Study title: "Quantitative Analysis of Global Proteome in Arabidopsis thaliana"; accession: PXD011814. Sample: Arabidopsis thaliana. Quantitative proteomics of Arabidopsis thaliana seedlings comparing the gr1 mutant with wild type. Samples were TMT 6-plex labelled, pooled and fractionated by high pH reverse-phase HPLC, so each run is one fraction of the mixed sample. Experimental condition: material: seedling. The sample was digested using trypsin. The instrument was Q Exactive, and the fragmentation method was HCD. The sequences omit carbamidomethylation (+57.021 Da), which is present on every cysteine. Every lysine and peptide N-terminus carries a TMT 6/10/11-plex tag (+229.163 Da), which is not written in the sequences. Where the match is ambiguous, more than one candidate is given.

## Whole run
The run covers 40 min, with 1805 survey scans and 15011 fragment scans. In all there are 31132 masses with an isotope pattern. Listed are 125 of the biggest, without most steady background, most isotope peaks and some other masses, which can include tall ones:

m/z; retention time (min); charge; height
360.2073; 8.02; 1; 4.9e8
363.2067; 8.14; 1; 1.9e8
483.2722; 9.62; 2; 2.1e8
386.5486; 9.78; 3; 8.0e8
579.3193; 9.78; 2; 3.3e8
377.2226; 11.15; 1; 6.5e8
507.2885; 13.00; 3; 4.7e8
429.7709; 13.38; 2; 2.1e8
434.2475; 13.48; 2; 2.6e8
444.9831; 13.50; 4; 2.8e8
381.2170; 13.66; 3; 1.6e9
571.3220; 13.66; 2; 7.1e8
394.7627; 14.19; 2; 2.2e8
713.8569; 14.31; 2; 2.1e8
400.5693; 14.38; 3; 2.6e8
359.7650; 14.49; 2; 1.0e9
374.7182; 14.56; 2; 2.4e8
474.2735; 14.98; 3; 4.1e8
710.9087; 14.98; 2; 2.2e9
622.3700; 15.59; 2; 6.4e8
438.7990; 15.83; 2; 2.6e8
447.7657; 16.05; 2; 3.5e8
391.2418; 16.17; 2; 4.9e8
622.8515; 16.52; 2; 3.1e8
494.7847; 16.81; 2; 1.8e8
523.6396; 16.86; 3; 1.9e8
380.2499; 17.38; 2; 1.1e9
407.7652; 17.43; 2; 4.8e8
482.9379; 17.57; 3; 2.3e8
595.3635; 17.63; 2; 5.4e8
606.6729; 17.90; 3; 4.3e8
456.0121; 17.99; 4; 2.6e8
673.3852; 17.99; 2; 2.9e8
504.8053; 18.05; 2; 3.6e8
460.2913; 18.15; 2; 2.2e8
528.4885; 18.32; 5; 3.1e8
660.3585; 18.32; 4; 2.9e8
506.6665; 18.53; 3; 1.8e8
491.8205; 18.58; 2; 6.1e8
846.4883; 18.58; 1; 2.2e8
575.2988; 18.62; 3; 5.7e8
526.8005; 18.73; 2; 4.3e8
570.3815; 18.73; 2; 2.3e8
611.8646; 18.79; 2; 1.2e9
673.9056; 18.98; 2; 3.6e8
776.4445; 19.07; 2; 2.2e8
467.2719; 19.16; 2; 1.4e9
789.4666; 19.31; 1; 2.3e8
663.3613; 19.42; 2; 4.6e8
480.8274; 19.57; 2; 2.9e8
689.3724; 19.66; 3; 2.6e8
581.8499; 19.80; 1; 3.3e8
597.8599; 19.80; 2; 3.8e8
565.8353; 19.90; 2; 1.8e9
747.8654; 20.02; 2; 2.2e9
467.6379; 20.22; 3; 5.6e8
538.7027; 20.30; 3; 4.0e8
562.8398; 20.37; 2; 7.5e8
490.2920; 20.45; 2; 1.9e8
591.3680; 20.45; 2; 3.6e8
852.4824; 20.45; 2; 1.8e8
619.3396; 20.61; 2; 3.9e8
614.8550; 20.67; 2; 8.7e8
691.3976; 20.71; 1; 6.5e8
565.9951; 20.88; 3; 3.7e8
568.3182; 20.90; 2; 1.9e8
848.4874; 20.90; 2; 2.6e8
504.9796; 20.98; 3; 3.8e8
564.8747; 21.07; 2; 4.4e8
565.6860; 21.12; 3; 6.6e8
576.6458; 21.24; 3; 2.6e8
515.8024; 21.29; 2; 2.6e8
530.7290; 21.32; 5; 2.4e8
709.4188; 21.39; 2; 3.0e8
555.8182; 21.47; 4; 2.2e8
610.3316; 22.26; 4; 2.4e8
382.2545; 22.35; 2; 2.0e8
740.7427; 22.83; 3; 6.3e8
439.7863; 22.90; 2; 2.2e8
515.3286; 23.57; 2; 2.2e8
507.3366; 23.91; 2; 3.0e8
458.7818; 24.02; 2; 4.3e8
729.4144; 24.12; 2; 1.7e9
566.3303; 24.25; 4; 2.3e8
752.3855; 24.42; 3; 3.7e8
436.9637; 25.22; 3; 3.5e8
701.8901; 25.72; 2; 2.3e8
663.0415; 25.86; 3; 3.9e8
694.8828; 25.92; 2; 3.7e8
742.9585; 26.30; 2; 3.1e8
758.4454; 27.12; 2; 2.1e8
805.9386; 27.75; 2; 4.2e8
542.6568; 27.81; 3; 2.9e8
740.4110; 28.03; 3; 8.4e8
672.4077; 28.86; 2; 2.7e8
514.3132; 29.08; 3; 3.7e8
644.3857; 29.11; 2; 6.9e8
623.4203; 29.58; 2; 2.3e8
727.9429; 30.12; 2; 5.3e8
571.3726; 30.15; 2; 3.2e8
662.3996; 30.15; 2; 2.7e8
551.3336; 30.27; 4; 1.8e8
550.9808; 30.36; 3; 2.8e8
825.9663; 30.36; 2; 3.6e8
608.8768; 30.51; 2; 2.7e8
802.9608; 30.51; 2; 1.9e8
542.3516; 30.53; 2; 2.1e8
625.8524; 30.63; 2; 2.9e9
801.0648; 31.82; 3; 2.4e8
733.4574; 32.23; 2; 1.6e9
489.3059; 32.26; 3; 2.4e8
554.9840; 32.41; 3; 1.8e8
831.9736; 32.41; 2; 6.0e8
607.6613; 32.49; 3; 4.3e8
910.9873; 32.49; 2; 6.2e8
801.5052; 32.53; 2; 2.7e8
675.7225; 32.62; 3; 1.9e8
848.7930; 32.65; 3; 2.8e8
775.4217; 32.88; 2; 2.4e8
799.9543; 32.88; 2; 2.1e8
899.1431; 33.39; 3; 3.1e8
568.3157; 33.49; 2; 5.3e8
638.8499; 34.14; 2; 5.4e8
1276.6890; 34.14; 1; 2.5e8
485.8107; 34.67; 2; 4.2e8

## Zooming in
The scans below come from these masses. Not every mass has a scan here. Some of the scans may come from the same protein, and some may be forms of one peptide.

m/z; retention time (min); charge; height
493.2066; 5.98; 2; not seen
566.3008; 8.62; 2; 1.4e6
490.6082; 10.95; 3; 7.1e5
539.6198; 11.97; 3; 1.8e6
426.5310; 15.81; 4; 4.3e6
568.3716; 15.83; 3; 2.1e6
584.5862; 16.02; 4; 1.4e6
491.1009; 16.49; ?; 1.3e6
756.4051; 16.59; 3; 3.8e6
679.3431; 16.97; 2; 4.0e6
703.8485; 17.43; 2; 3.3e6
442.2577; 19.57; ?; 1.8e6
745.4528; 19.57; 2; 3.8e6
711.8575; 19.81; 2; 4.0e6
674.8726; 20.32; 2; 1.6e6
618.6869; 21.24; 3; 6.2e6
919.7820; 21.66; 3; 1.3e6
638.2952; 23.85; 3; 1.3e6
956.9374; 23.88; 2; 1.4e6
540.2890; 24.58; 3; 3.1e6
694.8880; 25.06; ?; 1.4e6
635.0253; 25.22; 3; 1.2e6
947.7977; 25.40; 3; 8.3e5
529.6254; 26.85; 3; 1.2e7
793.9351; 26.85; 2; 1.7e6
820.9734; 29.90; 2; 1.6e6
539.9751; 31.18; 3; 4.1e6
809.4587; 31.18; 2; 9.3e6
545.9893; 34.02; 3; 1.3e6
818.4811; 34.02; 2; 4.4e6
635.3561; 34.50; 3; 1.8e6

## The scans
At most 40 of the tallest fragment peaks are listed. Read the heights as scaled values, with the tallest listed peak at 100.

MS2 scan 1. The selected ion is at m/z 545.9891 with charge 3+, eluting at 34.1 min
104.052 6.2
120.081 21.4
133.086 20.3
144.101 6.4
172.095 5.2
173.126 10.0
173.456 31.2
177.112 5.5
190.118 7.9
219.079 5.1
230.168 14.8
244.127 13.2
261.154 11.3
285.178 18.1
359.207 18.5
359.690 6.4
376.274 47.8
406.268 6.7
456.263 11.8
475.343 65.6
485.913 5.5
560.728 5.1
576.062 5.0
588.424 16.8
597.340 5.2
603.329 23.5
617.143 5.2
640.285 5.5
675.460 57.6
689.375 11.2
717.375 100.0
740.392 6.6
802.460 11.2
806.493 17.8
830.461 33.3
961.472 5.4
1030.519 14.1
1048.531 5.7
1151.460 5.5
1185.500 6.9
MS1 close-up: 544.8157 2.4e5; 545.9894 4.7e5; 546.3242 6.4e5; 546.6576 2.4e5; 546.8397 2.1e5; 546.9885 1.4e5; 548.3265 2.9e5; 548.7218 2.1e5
Top candidate: EPFNIMSIVK
Chance of being right: 0.99
Alternative assignments: none in contention
From: hypothetical protein (AT9943_LOCUS7649, A0A7G2EBP1)
Fragment ions: b4 717.375, y2 475.343, y4 675.460, y1 376.274, b5 830.461, b3 603.329, Imm-F 120.081, b1 359.207, y5 806.493, y3 588.424, cleaved tag 230.168, b7-18 1030.519, b2 456.263, a4 689.375, a5 802.460, Imm-M 104.052, b7 1048.531, int MS 219.079

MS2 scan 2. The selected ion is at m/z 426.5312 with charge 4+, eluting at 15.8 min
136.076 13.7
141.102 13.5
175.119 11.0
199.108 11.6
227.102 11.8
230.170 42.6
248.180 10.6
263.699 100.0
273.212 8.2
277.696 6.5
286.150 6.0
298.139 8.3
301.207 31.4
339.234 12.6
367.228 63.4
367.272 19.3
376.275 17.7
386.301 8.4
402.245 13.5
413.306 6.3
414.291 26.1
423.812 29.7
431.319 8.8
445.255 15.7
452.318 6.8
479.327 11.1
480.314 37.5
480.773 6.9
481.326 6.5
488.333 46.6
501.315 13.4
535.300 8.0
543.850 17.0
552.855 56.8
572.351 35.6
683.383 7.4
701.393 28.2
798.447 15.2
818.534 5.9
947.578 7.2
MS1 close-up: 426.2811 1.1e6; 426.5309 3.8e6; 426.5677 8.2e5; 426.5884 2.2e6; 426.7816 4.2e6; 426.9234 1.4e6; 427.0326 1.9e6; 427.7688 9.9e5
Top candidate: ALGDLTGIKK
Chance of being right: 0.99
Alternative assignments: none in contention
From: Zinc finger protein JACKDAW (JKD, Q700D2) (or a close relative)
Fragment ions: cleaved tag 230.170, b1 301.207, y3^2 423.812, b2 414.291, y2^2 367.272, y1 376.275, a1 273.212, y4^2 452.318

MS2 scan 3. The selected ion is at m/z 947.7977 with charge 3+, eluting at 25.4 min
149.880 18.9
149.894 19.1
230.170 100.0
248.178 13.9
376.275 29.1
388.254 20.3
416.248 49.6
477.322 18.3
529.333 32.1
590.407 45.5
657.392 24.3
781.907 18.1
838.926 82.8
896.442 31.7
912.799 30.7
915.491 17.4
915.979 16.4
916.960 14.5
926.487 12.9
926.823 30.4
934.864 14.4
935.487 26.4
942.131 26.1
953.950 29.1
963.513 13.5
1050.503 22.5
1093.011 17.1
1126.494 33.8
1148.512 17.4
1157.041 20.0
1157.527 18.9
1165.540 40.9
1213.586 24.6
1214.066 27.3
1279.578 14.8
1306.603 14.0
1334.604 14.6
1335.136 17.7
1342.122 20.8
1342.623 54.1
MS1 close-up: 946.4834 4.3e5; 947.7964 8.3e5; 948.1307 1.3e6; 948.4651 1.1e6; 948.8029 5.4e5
Top candidate: WIQYDDDNPSMQREEDITK
Chance of being right: 0.99
Alternative assignments: none in contention
From: Ubiquitin carboxyl-terminal hydrolase 6 (UBP6, Q949Y0)
Fragment ions: cleaved tag 230.170, y12^2 838.926, b1 416.248, y3 590.407, b7 1165.540, b16^2 1126.494, b2 529.333, y13^2 896.442, y14^2 953.950, y1 376.275, b5 935.487, p-17^3 942.131, y18^2 1213.586, b3 657.392, b6 1050.503, a1 388.254, y17^2 1157.041, y2 477.322, y11^2 781.907, b7-17 1148.512, y16^2 1093.011, b8 1279.578, y6 963.513

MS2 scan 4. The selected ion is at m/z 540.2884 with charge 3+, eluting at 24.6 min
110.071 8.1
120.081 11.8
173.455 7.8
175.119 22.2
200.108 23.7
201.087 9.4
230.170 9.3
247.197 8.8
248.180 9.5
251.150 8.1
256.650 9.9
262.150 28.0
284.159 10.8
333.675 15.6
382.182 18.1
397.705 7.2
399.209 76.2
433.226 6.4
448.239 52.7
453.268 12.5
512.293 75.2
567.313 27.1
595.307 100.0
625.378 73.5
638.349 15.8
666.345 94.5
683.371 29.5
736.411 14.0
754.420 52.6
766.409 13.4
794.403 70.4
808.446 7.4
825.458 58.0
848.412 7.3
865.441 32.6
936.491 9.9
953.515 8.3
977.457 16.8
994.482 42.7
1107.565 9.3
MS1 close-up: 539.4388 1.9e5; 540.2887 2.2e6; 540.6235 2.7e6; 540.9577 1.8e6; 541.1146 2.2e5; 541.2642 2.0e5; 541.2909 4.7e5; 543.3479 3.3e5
Top candidate: W[+31.9898]FAQAELIHSR
Chance of being right: 0.90
Alternative assignments: none in contention
From: Photosystem I chlorophyll a/b-binding protein 6, chloroplastic (LHCA6, Q8LCQ4)
Fragment ions: b2 595.307, b3 666.345, y3 399.209, y4 512.293, y5 625.378, b4 794.403, y7 825.458, b1 448.239, y6 754.420, b6 994.482, b5 865.441, y2 262.150, a2 567.313, y3^2 200.108, y1 175.119, y3-17 382.182, b6-17 977.457, a3 638.349, y6-18 736.411, a4 766.409, Imm-F 120.081, y8-17 936.491, y4^2 256.650, int AE 201.087, cleaved tag 230.170, b7 1107.565, y8 953.515, Imm-H 110.071, int IH 251.150, b5-17 848.412

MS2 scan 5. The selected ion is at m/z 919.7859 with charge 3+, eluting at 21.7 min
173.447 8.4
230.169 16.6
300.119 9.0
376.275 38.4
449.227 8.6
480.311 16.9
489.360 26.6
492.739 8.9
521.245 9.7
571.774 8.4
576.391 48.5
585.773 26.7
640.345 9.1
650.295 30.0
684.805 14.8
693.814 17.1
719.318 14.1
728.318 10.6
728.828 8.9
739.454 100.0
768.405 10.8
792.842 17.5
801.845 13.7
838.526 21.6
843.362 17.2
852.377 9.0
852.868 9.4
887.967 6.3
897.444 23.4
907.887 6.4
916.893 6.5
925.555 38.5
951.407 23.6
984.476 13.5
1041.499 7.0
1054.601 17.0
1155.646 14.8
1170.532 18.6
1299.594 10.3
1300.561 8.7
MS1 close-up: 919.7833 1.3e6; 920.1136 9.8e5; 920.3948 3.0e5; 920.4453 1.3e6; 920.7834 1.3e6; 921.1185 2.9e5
Top candidate: LHCQESGEESSETESVYSLK
Chance of being right: 0.90
Alternative assignments: none in contention
From: Ubiquitin carboxyl-terminal hydrolase 6 (UBP6, Q949Y0)
Fragment ions: y4 739.454, y3 576.391, y6 925.555, y1 376.275, b9^2 650.295, b8^2 585.773, y2 489.360, b15-18^2 951.407, b5 897.444, y5 838.526, b8 1170.532, b12-18^2 792.842, b13-18^2 843.362, b10^2 693.814, y7 1054.601, b2 480.311, cleaved tag 230.169, y8 1155.646, b10-18^2 684.805, b12^2 801.845, b6 984.476, b4 768.405, b11-18^2 728.318, b9 1299.594, b7^2 521.245, b3 640.345, b13^2 852.377, b6^2 492.739, b5^2 449.227, b7 1041.499, b14^2 916.893, b14-18^2 907.887

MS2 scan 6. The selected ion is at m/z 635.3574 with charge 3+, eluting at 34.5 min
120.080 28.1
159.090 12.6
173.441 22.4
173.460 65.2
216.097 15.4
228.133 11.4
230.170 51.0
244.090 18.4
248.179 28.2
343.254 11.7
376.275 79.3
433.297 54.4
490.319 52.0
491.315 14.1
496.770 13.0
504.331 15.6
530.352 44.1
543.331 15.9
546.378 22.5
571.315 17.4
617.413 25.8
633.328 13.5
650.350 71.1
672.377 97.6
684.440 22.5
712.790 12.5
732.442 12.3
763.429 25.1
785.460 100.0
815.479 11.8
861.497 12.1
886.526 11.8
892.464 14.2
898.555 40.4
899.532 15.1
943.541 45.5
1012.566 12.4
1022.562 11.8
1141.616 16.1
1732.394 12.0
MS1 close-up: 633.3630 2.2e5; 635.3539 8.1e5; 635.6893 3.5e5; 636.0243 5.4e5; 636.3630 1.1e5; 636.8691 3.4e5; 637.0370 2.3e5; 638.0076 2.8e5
Top candidate: EALELLNELCNK
Chance of being right: 0.99
Alternative assignments: none in contention
From: Pentatricopeptide repeat-containing protein At1g09900 (At1g09900, Q3EDF8)
Fragment ions: b5 785.460, b4 672.377, y1 376.275, y3 650.350, y2 490.319, cleaved tag 230.170, b6 898.555, y4 763.429, int NE 244.090, b8 1141.616, b3 543.331, int NE-28 216.097, y5 892.464, y3-17 633.328, int LN 228.133

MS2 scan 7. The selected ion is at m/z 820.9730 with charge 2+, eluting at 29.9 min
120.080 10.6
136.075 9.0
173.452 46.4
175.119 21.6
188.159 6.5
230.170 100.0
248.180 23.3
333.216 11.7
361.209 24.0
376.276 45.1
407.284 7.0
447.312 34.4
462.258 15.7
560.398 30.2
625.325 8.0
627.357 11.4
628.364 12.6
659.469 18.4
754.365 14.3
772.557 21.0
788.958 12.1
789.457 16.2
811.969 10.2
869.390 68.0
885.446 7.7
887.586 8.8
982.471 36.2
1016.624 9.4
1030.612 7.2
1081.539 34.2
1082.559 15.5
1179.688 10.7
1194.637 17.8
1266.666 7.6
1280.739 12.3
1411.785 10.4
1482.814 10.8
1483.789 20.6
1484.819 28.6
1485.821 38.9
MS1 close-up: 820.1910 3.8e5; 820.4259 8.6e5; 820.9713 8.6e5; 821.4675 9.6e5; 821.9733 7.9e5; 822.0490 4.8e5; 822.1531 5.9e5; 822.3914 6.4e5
Top candidate: MTYEDLVIAK
Chance of being right: 0.99
Alternative assignments: none in contention
From: Uncharacterized protein (AN1_LOCUS21441, A0A654FYT1)
Fragment ions: cleaved tag 230.170, b5 869.390, y1 376.276, b6 982.471, y2 447.312, b7 1081.539, y3 560.398, b1 361.209, y5 772.557, y4 659.469, b8 1194.637, b2 462.258, b4 754.365, y9 1280.739, a1 333.216, y8 1179.688, p-18^2 811.969, y7 1016.624, Imm-Y 136.075, y6 887.586, b3 625.325

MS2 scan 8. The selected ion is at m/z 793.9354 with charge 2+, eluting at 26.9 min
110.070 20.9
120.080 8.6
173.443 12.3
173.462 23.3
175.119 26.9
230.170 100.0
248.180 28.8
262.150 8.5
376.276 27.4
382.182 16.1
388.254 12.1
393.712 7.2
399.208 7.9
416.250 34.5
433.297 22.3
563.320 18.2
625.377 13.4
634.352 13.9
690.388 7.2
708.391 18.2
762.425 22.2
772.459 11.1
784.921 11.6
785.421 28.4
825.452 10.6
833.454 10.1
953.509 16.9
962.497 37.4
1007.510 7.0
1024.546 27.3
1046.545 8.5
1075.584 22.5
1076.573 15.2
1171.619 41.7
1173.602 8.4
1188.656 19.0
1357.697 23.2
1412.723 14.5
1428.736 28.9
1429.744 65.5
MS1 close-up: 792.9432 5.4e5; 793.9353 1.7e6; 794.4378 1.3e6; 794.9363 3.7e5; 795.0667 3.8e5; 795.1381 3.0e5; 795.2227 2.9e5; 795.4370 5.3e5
Compared with scan 4, this peptide measures about 31.99 Da lighter. Recurring here: scan 4's y1, y2, y3, y5, y7 and y8. Shifted by that mass: scan 4's b1 to 416.250, b2 to 563.320, b3 to 634.352, b4 to 762.425, b5 to 833.454.
Top candidate: WFAQAELIHSR
Chance of being right: 0.99
Alternative assignments: none in contention
From: Photosystem I chlorophyll a/b-binding protein 6, chloroplastic (LHCA6, Q8LCQ4)
Fragment ions: cleaved tag 230.170, y10 1171.619, b6 962.497, b1 416.250, p-17^2 785.421, y9 1024.546, y1 175.119, b7 1075.584, b4 762.425, Imm-H 110.070, b8 1188.656, b2 563.320, y8 953.509, y3-17 382.182, b3 634.352, y5 625.377, a1 388.254, p-18^2 784.921, y7 825.452, b5 833.454, Imm-F 120.080, y2 262.150, y3 399.208, y9-17 1007.510

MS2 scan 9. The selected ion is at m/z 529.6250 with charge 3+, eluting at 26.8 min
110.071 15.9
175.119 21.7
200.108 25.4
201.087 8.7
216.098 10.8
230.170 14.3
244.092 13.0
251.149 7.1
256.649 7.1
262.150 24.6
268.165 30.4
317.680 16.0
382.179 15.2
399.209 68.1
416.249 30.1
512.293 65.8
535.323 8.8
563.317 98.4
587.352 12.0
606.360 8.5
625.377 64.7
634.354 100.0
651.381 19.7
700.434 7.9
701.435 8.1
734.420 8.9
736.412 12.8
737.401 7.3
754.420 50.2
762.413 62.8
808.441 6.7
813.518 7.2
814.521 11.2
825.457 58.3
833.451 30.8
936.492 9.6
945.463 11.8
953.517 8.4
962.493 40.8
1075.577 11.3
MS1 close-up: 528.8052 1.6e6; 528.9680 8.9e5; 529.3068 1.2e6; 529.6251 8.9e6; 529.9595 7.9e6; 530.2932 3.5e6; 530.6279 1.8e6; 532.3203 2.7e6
The same neutral mass as scan 8, in a different charge state and at about the same time. Recurring here: that scan's b6, b7, y1, y2, y3, y5, y7 and y8.
Top candidate: WFAQAELIHSR
Chance of being right: 0.99
Alternative assignments: none in contention
From: Photosystem I chlorophyll a/b-binding protein 6, chloroplastic (LHCA6, Q8LCQ4)
Fragment ions: b3 634.354, b2 563.317, y3 399.209, y4 512.293, y5 625.377, b4 762.413, y7 825.457, y6 754.420, b6 962.493, b5 833.451, b1 416.249, y3^2 200.108, y2 262.150, y1 175.119, Imm-H 110.071, y3-17 382.179, cleaved tag 230.170, y6-18 736.412, b6-17 945.463, b7 1075.577, y8-17 936.492, a4 734.420, a2 535.323, int AE 201.087, a3 606.360, y8 953.517, y4^2 256.649, int IH 251.149

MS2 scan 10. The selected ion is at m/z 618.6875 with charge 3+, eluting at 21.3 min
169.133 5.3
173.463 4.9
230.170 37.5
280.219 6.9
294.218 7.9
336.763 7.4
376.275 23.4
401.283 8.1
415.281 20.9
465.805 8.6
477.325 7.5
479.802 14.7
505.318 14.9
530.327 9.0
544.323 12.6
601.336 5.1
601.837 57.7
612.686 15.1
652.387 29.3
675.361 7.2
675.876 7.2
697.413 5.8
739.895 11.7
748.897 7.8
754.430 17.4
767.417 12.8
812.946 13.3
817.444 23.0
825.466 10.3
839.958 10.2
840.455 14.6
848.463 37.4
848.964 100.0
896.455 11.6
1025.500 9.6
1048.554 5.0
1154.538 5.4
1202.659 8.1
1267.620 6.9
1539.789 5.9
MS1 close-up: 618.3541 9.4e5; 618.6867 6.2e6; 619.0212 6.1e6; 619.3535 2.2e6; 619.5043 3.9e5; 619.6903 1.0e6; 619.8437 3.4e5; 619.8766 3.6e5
Top candidate: KLEEEDFEK
Chance of being right: 0.99
Alternative assignments: none in contention
From: UDP-N-acetylmuramoyl-L-alanyl-D-glutamate--2,6-diaminopimelate ligase MurE homolog, chloroplastic (MURE, F4I3P9)
Fragment ions: b6^2 601.837, cleaved tag 230.170, y3 652.387, y1 376.275, b3^2 415.281, p-18^3 612.686, y2 505.318, b4^2 479.802, y4 767.417, b5^2 544.323, b8^2 739.895, y5 896.455, y6 1025.500, b6 1202.659, b1^2 294.218, y8 1267.620, y7 1154.538

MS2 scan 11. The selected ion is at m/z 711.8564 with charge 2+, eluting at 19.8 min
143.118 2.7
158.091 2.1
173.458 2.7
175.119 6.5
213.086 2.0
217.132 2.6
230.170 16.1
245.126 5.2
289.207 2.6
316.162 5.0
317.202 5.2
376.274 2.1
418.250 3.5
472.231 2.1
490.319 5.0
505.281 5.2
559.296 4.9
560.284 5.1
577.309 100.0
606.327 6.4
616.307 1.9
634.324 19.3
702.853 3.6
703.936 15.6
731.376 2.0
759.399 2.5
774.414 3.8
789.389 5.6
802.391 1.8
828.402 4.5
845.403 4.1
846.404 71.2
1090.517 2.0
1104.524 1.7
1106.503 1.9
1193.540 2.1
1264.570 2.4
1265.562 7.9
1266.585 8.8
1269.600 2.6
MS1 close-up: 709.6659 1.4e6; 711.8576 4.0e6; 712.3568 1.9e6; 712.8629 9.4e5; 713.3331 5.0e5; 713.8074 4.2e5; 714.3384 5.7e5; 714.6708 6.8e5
Top candidate: STSEPDPFASR
Chance of being right: 0.99
Alternative assignments: none in contention
From: Calcium-binding EF hand family protein (AN1_LOCUS2300, A0A654ECX6)
Fragment ions: y5 577.309, b6 846.404, b4 634.324, cleaved tag 230.170, y1 175.119, a4 606.327, y7 789.389, b1 317.202, b3 505.281, y2-17 245.126, y5-17 560.284, y3-17 316.162, y5-18 559.296, p-18^2 702.853, b2 418.250, a1 289.207, y1-17 158.091, int PD 213.086, b5 731.376, b8 1090.517, b4-18 616.307, y10 1106.503

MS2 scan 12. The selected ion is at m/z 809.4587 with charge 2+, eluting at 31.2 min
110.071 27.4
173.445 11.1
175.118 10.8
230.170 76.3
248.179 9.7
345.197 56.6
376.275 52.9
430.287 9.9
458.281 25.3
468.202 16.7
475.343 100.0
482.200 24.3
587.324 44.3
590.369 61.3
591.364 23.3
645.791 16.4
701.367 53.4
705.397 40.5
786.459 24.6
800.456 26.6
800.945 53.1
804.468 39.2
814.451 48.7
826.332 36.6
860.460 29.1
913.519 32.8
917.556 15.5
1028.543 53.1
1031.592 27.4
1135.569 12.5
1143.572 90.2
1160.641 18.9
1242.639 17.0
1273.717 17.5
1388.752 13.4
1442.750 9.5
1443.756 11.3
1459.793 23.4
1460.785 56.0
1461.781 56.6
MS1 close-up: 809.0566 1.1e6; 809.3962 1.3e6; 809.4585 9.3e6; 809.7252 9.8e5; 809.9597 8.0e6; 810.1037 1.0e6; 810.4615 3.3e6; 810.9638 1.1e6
Top candidate: DLENLVDDVK
Chance of being right: 0.99
Alternative assignments: none in contention
From: AT5G14540 protein (At5g14540, B9DHK3)
Fragment ions: y2 475.343, b8 1143.572, cleaved tag 230.170, y3 590.369, b1 345.197, b4 701.367, b7 1028.543, p-17^2 800.945, y1 376.275, b5 814.451, b3 587.324, y4 705.397, y5 804.468, b6 913.519, y7 1031.592, p-18^2 800.456, b2 458.281, y5-18 786.459, y8 1160.641, y9 1273.717, b9 1242.639, y6 917.556, a2 430.287

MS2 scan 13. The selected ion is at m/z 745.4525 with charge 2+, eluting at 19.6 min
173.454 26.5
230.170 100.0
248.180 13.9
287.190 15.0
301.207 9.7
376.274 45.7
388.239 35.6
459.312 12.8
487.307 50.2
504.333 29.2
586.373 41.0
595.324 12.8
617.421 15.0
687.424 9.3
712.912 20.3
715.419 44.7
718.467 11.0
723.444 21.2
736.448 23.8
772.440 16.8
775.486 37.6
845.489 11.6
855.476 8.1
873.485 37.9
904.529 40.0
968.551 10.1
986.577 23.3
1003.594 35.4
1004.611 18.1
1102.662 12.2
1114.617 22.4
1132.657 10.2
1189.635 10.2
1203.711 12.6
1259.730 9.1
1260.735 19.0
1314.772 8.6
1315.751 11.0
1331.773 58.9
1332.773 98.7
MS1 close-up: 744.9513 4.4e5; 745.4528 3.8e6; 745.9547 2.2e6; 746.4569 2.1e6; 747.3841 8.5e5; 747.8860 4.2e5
Top candidate: GTVVEGTIQK
Chance of being right: 0.99
Alternative assignments: none in contention
From: Ubiquitin C-terminal hydrolase 13 (UBP13, Q84WU2)
Fragment ions: cleaved tag 230.170, b3 487.307, y1 376.274, b5 715.419, b4 586.373, y6 904.529, b7 873.485, y5 775.486, b2 388.239, y7 1003.594, y2 504.333, p-18^2 736.448, b8 986.577, b9 1114.617, b6 772.440, b1 287.190, y3 617.421, a3 459.312, y9 1203.711, y8 1102.662, a7 845.489, y4 718.467, b8-18 968.551, a5 687.424, b7-18 855.476

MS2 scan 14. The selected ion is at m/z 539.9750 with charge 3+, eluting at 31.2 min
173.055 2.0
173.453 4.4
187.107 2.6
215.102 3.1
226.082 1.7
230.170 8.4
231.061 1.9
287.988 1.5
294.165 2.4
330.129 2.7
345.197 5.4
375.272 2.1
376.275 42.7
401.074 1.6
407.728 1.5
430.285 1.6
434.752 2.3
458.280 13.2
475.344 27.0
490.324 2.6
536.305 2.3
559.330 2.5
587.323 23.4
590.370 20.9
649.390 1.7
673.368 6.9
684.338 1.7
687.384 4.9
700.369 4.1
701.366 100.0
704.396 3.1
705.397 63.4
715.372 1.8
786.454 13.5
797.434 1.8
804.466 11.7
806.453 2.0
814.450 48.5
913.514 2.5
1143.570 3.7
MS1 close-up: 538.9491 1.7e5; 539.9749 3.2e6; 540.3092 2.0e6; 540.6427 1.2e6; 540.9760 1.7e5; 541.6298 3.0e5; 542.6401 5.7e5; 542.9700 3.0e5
Same neutral mass as scan 12, in a different charge state and at about the same time. The peaks in common include that scan's b5, b6, b8, y1, y2, y3, y4 and y5.
Top candidate: DLENLVDDVK
Chance of being right: 0.99
Alternative assignments: none in contention
From: AT5G14540 protein (At5g14540, B9DHK3)
Fragment ions: b4 701.366, y4 705.397, b5 814.450, y1 376.275, y2 475.344, b3 587.323, y3 590.370, y5-18 786.454, b2 458.280, y5 804.466, cleaved tag 230.170, a4 673.368, b1 345.197, y4-18 687.384, b8 1143.570, int VD 215.102, int VDD 330.129, int VD-28 187.107, b6 913.514, a3 559.330, int DD 231.061, b4-17 684.338, a2 430.285

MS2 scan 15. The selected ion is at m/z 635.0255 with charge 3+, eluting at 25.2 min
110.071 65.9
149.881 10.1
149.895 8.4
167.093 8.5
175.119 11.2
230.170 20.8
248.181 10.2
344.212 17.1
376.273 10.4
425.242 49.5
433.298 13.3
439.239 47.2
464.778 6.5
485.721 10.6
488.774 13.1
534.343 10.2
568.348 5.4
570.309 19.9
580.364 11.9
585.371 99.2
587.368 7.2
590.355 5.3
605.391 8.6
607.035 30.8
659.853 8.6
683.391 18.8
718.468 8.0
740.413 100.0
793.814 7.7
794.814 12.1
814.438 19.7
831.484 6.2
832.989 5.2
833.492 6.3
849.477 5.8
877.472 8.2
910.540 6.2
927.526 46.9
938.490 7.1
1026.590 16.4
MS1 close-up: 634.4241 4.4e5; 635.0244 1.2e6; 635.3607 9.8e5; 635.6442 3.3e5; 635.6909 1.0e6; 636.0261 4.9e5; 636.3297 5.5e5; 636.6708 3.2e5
Top candidate: NPELGHVLNDPSILR
Chance of being right: 0.99
Alternative assignments: none in contention
From: Ubiquitin domain-containing protein DSK2b (DSK2B, Q9SII8) (or a close relative)
Fragment ions: b5 740.413, y5 585.371, Imm-H 110.071, b6^2 439.239, y8 927.526, cleaved tag 230.170, b3 570.309, y7 814.438, b4 683.391, b1 344.212, y9 1026.590, b7^2 488.774, y1 175.119, b10^2 659.853, b6 877.472, a6 849.477, y5-17 568.348

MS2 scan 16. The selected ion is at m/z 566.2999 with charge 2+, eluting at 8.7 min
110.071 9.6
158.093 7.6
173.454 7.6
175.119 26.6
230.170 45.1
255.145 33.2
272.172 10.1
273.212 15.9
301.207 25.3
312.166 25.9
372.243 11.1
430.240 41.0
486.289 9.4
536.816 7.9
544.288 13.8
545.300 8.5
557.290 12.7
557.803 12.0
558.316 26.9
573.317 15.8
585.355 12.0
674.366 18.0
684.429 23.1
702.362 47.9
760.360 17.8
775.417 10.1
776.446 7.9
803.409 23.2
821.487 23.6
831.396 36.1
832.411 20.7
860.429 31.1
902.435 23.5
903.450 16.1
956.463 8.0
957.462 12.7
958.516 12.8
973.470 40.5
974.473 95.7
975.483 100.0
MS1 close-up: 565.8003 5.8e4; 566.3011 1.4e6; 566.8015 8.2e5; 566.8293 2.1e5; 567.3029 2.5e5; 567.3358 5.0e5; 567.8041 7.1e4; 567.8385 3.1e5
Top candidate: AAGGSETGPR
Chance of being right: 0.99
Alternative assignments: none in contention
From: Dormancy-associated protein homolog 3 (At1g56220, Q8LD26)
Fragment ions: b6 702.362, cleaved tag 230.170, y4 430.240, y9 831.396, y2-17 255.145, b8 860.429, y1 175.119, y3-17 312.166, b1 301.207, b7 803.409, a6 674.366, y8 760.360, a1 273.212, b5 573.317, p-18^2 557.290, b2 372.243, y2 272.172, a7 775.417, b4 486.289, y1-17 158.093

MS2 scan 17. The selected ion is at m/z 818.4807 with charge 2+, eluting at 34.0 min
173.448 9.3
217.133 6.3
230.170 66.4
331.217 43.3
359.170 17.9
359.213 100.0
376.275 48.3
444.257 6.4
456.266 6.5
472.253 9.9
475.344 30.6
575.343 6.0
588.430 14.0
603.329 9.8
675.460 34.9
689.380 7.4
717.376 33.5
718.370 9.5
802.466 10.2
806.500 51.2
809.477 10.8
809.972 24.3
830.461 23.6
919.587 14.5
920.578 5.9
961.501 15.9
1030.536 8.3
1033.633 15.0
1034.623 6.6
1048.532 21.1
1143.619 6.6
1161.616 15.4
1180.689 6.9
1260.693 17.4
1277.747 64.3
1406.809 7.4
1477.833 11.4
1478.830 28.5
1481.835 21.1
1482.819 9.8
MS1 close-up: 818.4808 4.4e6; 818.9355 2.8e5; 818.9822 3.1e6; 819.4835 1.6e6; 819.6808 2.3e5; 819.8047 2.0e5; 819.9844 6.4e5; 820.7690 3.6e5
Same neutral mass as scan 1, in a different charge state and at about the same time. Shared peaks include scan 1's b4, b5, b7, y1, y2, y3, y4 and y5.
Top candidate: EPFNIMSIVK
Chance of being right: 0.99
Alternative assignments: none in contention
From: hypothetical protein (AT9943_LOCUS7649, A0A7G2EBP1)
Fragment ions: b1 359.213, cleaved tag 230.170, y9 1277.747, y5 806.500, y1 376.275, a1 331.217, y4 675.460, b4 717.376, y2 475.344, p-17^2 809.972, b5 830.461, b7 1048.532, int PFN 359.170, b9 1260.693, b6 961.501, b8 1161.616, y7 1033.633, y6 919.587, y3 588.430, p-18^2 809.477, a5 802.466, int PFNI 472.253, b3 603.329, a4 689.380, y8 1180.689, b2 456.266, a3 575.343

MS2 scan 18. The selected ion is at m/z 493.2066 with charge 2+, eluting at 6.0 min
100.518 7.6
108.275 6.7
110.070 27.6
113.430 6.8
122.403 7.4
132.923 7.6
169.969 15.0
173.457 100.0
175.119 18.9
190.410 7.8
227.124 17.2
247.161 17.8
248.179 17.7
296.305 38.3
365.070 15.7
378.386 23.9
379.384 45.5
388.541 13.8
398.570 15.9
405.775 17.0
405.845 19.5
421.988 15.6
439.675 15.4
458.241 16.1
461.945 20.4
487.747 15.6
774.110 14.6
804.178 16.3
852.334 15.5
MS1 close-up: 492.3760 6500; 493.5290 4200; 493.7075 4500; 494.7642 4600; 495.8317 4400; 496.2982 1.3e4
Top candidate: not identified

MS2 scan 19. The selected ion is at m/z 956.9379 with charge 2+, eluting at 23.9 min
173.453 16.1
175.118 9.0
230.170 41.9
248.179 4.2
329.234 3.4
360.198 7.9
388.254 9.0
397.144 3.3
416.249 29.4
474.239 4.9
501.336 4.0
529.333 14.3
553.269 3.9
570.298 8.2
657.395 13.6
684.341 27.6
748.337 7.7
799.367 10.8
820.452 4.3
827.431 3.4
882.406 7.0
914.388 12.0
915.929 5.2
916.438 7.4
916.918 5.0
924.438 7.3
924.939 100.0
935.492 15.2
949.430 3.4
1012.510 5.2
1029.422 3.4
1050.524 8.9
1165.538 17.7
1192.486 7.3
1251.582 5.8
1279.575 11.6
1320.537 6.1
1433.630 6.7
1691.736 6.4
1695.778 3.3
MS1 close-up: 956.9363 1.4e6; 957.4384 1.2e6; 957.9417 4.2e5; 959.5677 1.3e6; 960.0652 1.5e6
Compared with scan 3, the neutral mass is about 928.51 Da lighter. The peaks in common include that scan's b1, b2, b3, b5, b6, b7 and b8.
Top candidate: WIQYDDDNPSM[+15.9949]QR
Chance of being right: 0.99
Alternative assignments: none in contention
From: Ubiquitin carboxyl-terminal hydrolase 6 (UBP6, Q949Y0)
Fragment ions: p-64^2 924.939, cleaved tag 230.170, b1 416.249, y6-64 684.341, b7 1165.538, b5 935.492, b2 529.333, b3 657.395, b8 1279.575, y7-64 799.367, y1 175.118, a1 388.254, b6 1050.524, y5-64 570.298, y6 748.337, y10-64 1192.486, y12-64 1433.630, y11-64 1320.537, a8 1251.582, b4 820.452, a2 501.336, y9-64 1029.422

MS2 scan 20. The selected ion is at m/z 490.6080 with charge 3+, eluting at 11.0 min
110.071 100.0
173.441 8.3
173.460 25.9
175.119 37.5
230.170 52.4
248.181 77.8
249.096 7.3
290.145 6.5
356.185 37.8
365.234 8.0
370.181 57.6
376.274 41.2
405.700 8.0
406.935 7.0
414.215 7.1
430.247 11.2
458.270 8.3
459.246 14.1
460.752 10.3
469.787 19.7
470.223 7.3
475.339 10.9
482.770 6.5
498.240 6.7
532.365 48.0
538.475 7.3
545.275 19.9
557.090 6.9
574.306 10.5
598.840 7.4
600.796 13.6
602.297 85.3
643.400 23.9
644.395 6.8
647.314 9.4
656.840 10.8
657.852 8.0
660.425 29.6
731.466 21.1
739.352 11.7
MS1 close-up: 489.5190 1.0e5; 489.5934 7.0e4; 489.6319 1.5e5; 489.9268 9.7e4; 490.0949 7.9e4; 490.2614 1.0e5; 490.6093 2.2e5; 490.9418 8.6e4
Top candidate: EAN[+0.9840]GHAQGVK
Chance of being right: 0.99
Alternative assignments: none in contention
From: Outer envelope protein 61 (OEP61, B7ZWR6)
Fragment ions: Imm-H 110.071, b4 602.297, b5^2 370.181, cleaved tag 230.170, y3 532.365, y1 376.274, y4 660.425, y4-17 643.400, y5 731.466, b3 545.275, b5 739.352, b2 430.247, y2 475.339, a4 574.306, b6^2 405.700, b8^2 498.240

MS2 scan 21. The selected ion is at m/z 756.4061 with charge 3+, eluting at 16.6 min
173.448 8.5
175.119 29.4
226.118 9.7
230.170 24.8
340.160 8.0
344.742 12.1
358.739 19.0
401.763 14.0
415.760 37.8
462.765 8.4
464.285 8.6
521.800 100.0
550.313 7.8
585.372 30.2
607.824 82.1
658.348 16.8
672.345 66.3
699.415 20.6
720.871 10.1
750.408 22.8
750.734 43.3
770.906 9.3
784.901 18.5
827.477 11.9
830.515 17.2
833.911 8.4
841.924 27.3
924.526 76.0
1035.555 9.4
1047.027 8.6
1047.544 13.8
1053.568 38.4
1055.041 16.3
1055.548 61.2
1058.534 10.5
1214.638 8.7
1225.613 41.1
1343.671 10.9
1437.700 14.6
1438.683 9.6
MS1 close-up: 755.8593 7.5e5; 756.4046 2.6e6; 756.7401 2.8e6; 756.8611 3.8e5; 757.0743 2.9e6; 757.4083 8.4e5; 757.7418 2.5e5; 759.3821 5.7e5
Top candidate: KENPDGDEPQNPTLVR
Chance of being right: 0.99
Alternative assignments: none in contention
From: AMP deaminase (AMPD, O80452)
Fragment ions: b5^2 521.800, b7^2 607.824, y8 924.526, b8^2 672.345, p-17^3 750.734, y11 1225.613, y9 1053.568, b3^2 415.760, y5 585.372, y1 175.119, b11^2 841.924, cleaved tag 230.170, p-18^3 750.408, y6 699.415, b2^2 358.739, b10^2 784.901, b3 830.515, y13 1437.700, y7 827.477, b9^2 720.871, int PQ 226.118, y9-18 1035.555, b7 1214.638, b4^2 464.285, y8^2 462.765, int PQN 340.160, b6^2 550.313

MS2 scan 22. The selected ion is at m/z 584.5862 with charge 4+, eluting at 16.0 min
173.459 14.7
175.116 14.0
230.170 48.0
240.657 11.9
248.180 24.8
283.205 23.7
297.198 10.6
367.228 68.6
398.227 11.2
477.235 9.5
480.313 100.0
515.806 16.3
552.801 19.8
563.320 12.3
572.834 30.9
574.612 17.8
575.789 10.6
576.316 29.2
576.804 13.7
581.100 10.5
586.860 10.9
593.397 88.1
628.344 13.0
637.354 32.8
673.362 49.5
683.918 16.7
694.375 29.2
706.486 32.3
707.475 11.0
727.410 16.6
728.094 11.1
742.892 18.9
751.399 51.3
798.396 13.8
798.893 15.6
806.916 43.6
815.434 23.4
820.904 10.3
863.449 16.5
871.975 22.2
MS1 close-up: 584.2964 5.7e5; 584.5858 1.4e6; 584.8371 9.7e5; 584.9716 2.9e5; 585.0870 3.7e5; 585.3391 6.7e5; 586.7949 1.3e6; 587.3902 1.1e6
Top candidate: HIILQNNENKPVTNSR
Chance of being right: 0.99
Alternative assignments: none in contention
From: YTH domain-containing family protein (C24_LOCUS3807, A0A5S9WKG2)
Fragment ions: b2 480.313, b3 593.397, b1 367.228, y11^2 751.399, y6 673.362, cleaved tag 230.170, y12-17^2 806.916, y9^2 637.354, b4 706.486, y8^2 572.834, y5 576.316, y10^2 694.375, y12^2 815.434, y13^2 871.975, y11-17^2 742.892, y13-17^2 863.449, y7^2 515.806, y1 175.116, y9-18^2 628.344, b2^2 240.657, b3^2 297.198, y4 477.235

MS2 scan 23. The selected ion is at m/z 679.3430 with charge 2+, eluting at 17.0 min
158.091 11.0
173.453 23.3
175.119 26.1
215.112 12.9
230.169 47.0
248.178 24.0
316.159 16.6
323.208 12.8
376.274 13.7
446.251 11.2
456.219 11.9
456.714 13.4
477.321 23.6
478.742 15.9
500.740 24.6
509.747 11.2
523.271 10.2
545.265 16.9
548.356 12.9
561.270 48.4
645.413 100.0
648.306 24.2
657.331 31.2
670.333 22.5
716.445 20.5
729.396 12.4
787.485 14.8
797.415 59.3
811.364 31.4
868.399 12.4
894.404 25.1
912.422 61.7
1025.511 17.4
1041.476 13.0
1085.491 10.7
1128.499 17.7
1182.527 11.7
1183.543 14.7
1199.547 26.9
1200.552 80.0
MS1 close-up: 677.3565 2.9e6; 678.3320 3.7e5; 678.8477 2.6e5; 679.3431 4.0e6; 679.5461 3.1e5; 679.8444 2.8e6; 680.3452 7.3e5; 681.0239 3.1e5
Top candidate: SEDSYTITGR
Chance of being right: 0.99
Alternative assignments: none in contention
From: hypothetical protein (AT9943_LOCUS7649, A0A7G2EBP1)
Fragment ions: b6 912.422, y7 797.415, b3 561.270, cleaved tag 230.169, b5 811.364, y1 175.119, b6-18 894.404, b4 648.306, p-18^2 670.333, b7 1025.511, y3-17 316.159, y9 1041.476, y2-17 215.112, b2 446.251, y1-17 158.091

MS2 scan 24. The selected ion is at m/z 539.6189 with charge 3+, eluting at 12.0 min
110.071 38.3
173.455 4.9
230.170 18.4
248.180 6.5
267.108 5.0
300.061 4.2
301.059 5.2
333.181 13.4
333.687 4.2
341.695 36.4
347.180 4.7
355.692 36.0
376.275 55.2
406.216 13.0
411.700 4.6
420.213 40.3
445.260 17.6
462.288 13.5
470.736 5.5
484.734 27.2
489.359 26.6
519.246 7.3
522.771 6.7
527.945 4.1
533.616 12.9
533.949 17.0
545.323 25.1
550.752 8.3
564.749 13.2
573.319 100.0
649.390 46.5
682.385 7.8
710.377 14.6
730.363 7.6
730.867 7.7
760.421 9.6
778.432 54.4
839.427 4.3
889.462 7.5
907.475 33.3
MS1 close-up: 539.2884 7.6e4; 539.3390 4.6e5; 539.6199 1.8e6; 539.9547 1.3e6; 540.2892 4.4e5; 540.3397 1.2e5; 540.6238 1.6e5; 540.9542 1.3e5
Top candidate: TNQHEECIK
Chance of being right: 0.99
Alternative assignments: none in contention
From: Outer envelope protein 61 (OEP61, B7ZWR6)
Fragment ions: b3 573.319, y1 376.275, y4 778.432, y3 649.390, b5^2 420.213, Imm-H 110.071, b4^2 355.692, y5 907.475, b6^2 484.734, y2 489.359, a3 545.323, cleaved tag 230.170, b2 445.260, p-17^3 533.949, b4 710.377, b7^2 564.749, p-18^3 533.616, y4-18 760.421, a4 682.385, y5-18 889.462, y6^2 522.771, int HE 267.108, b4-17^2 347.180, b5-17^2 411.700, b5 839.427

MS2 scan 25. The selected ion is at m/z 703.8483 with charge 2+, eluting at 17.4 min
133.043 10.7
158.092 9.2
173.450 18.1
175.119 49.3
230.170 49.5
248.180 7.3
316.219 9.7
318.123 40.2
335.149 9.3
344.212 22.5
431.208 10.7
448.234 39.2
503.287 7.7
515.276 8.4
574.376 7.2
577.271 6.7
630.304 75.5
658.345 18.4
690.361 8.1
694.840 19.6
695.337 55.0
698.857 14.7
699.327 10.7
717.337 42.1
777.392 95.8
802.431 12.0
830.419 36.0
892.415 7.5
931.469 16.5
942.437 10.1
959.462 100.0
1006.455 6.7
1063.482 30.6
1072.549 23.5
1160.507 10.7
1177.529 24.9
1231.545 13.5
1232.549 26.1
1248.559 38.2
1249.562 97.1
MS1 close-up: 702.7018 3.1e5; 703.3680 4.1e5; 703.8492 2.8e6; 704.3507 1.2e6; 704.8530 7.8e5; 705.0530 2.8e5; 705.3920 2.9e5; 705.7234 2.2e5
Top candidate: NGNDSLEICR
Chance of being right: 0.99
Alternative assignments: none in contention
From: hypothetical protein (AT9943_LOCUS7852, A0A7G2EEC1)
Fragment ions: b7 959.462, y6 777.392, b4 630.304, p-17^2 695.337, cleaved tag 230.170, y1 175.119, b5 717.337, y2-17 318.123, y3 448.234, b6 830.419, y9 1063.482, b8 1072.549, b1 344.212, p-18^2 694.840, a7 931.469, a6 802.431, y3-17 431.208, b5-18 699.327, Imm-C(cam) 133.043, b7-17 942.437, a1 316.219, y2 335.149, y1-17 158.092, b3 515.276, y5 690.361, y7 892.415, y4 577.271, y8 1006.455

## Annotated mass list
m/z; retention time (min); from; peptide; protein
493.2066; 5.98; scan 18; unassigned; -
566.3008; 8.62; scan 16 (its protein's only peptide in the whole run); AAGGSETGPR; At1g56220 (rests on one peptide)
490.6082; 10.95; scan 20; EAN[+0.9840]GHAQGVK; OEP61
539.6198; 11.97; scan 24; TNQHEECIK; OEP61
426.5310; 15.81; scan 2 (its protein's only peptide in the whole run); ALGDLTGIKK; JKD (or a close relative) (rests on one peptide)
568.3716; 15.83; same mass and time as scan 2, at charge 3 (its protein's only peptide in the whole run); ALGDLTGIKK; JKD (or a close relative) (rests on one peptide)
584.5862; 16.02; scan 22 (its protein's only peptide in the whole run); HIILQNNENKPVTNSR; YTH domain-containing family protein (A0A5S9WKG2) (rests on one peptide)
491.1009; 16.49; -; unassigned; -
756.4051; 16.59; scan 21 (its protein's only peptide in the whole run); KENPDGDEPQNPTLVR; AMPD (rests on one peptide)
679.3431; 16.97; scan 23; SEDSYTITGR; hypothetical protein (A0A7G2EBP1)
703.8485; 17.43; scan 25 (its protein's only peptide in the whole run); NGNDSLEICR; hypothetical protein (A0A7G2EEC1) (rests on one peptide)
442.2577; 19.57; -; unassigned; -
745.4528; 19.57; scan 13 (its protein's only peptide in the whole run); GTVVEGTIQK; UBP13 (rests on one peptide)
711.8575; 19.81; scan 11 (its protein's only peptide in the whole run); STSEPDPFASR; Calcium-binding EF hand family protein (A0A654ECX6) (rests on one peptide)
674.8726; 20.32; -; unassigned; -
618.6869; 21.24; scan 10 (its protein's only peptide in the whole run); KLEEEDFEK; MURE (rests on one peptide)
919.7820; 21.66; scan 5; LHCQESGEESSETESVYSLK; UBP6
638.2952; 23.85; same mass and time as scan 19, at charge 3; WIQYDDDNPSM[+15.9949]QR; UBP6
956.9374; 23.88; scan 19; WIQYDDDNPSM[+15.9949]QR; UBP6
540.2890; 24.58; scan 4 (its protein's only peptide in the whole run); W[+31.9898]FAQAELIHSR; LHCA6 (rests on one peptide)
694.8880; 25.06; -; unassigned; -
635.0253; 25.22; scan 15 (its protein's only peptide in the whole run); NPELGHVLNDPSILR; DSK2B (or a close relative) (rests on one peptide)
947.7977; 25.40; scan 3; WIQYDDDNPSMQREEDITK; UBP6
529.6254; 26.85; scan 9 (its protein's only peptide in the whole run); WFAQAELIHSR; LHCA6 (rests on one peptide)
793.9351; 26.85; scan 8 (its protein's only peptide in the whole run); WFAQAELIHSR; LHCA6 (rests on one peptide)
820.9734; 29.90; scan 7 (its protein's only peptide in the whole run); MTYEDLVIAK; Uncharacterized protein (A0A654FYT1) (rests on one peptide)
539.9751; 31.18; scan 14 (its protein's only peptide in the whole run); DLENLVDDVK; AT5G14540 protein (B9DHK3) (rests on one peptide)
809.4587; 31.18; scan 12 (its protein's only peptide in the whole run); DLENLVDDVK; AT5G14540 protein (B9DHK3) (rests on one peptide)
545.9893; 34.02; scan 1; EPFNIMSIVK; hypothetical protein (A0A7G2EBP1)
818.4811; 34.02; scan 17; EPFNIMSIVK; hypothetical protein (A0A7G2EBP1)
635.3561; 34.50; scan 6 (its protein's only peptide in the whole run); EALELLNELCNK; At1g09900 (rests on one peptide)

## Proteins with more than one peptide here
- Scans 1, 17 and 23: 2 peptides of hypothetical protein (AT9943_LOCUS7649, A0A7G2EBP1). These scans cover residues 2455-2464 and 2582-2591 of its 2646 residues.
- Scans 3, 5 and 19: 3 peptides of Ubiquitin carboxyl-terminal hydrolase 6 (UBP6, Q949Y0). These scans cover residues 237-256 and 442-460 of its 482 residues.
- Scans 20 and 24: 2 peptides of Outer envelope protein 61 (OEP61, B7ZWR6). These scans cover residues 159-167 and 261-270 of its 554 residues.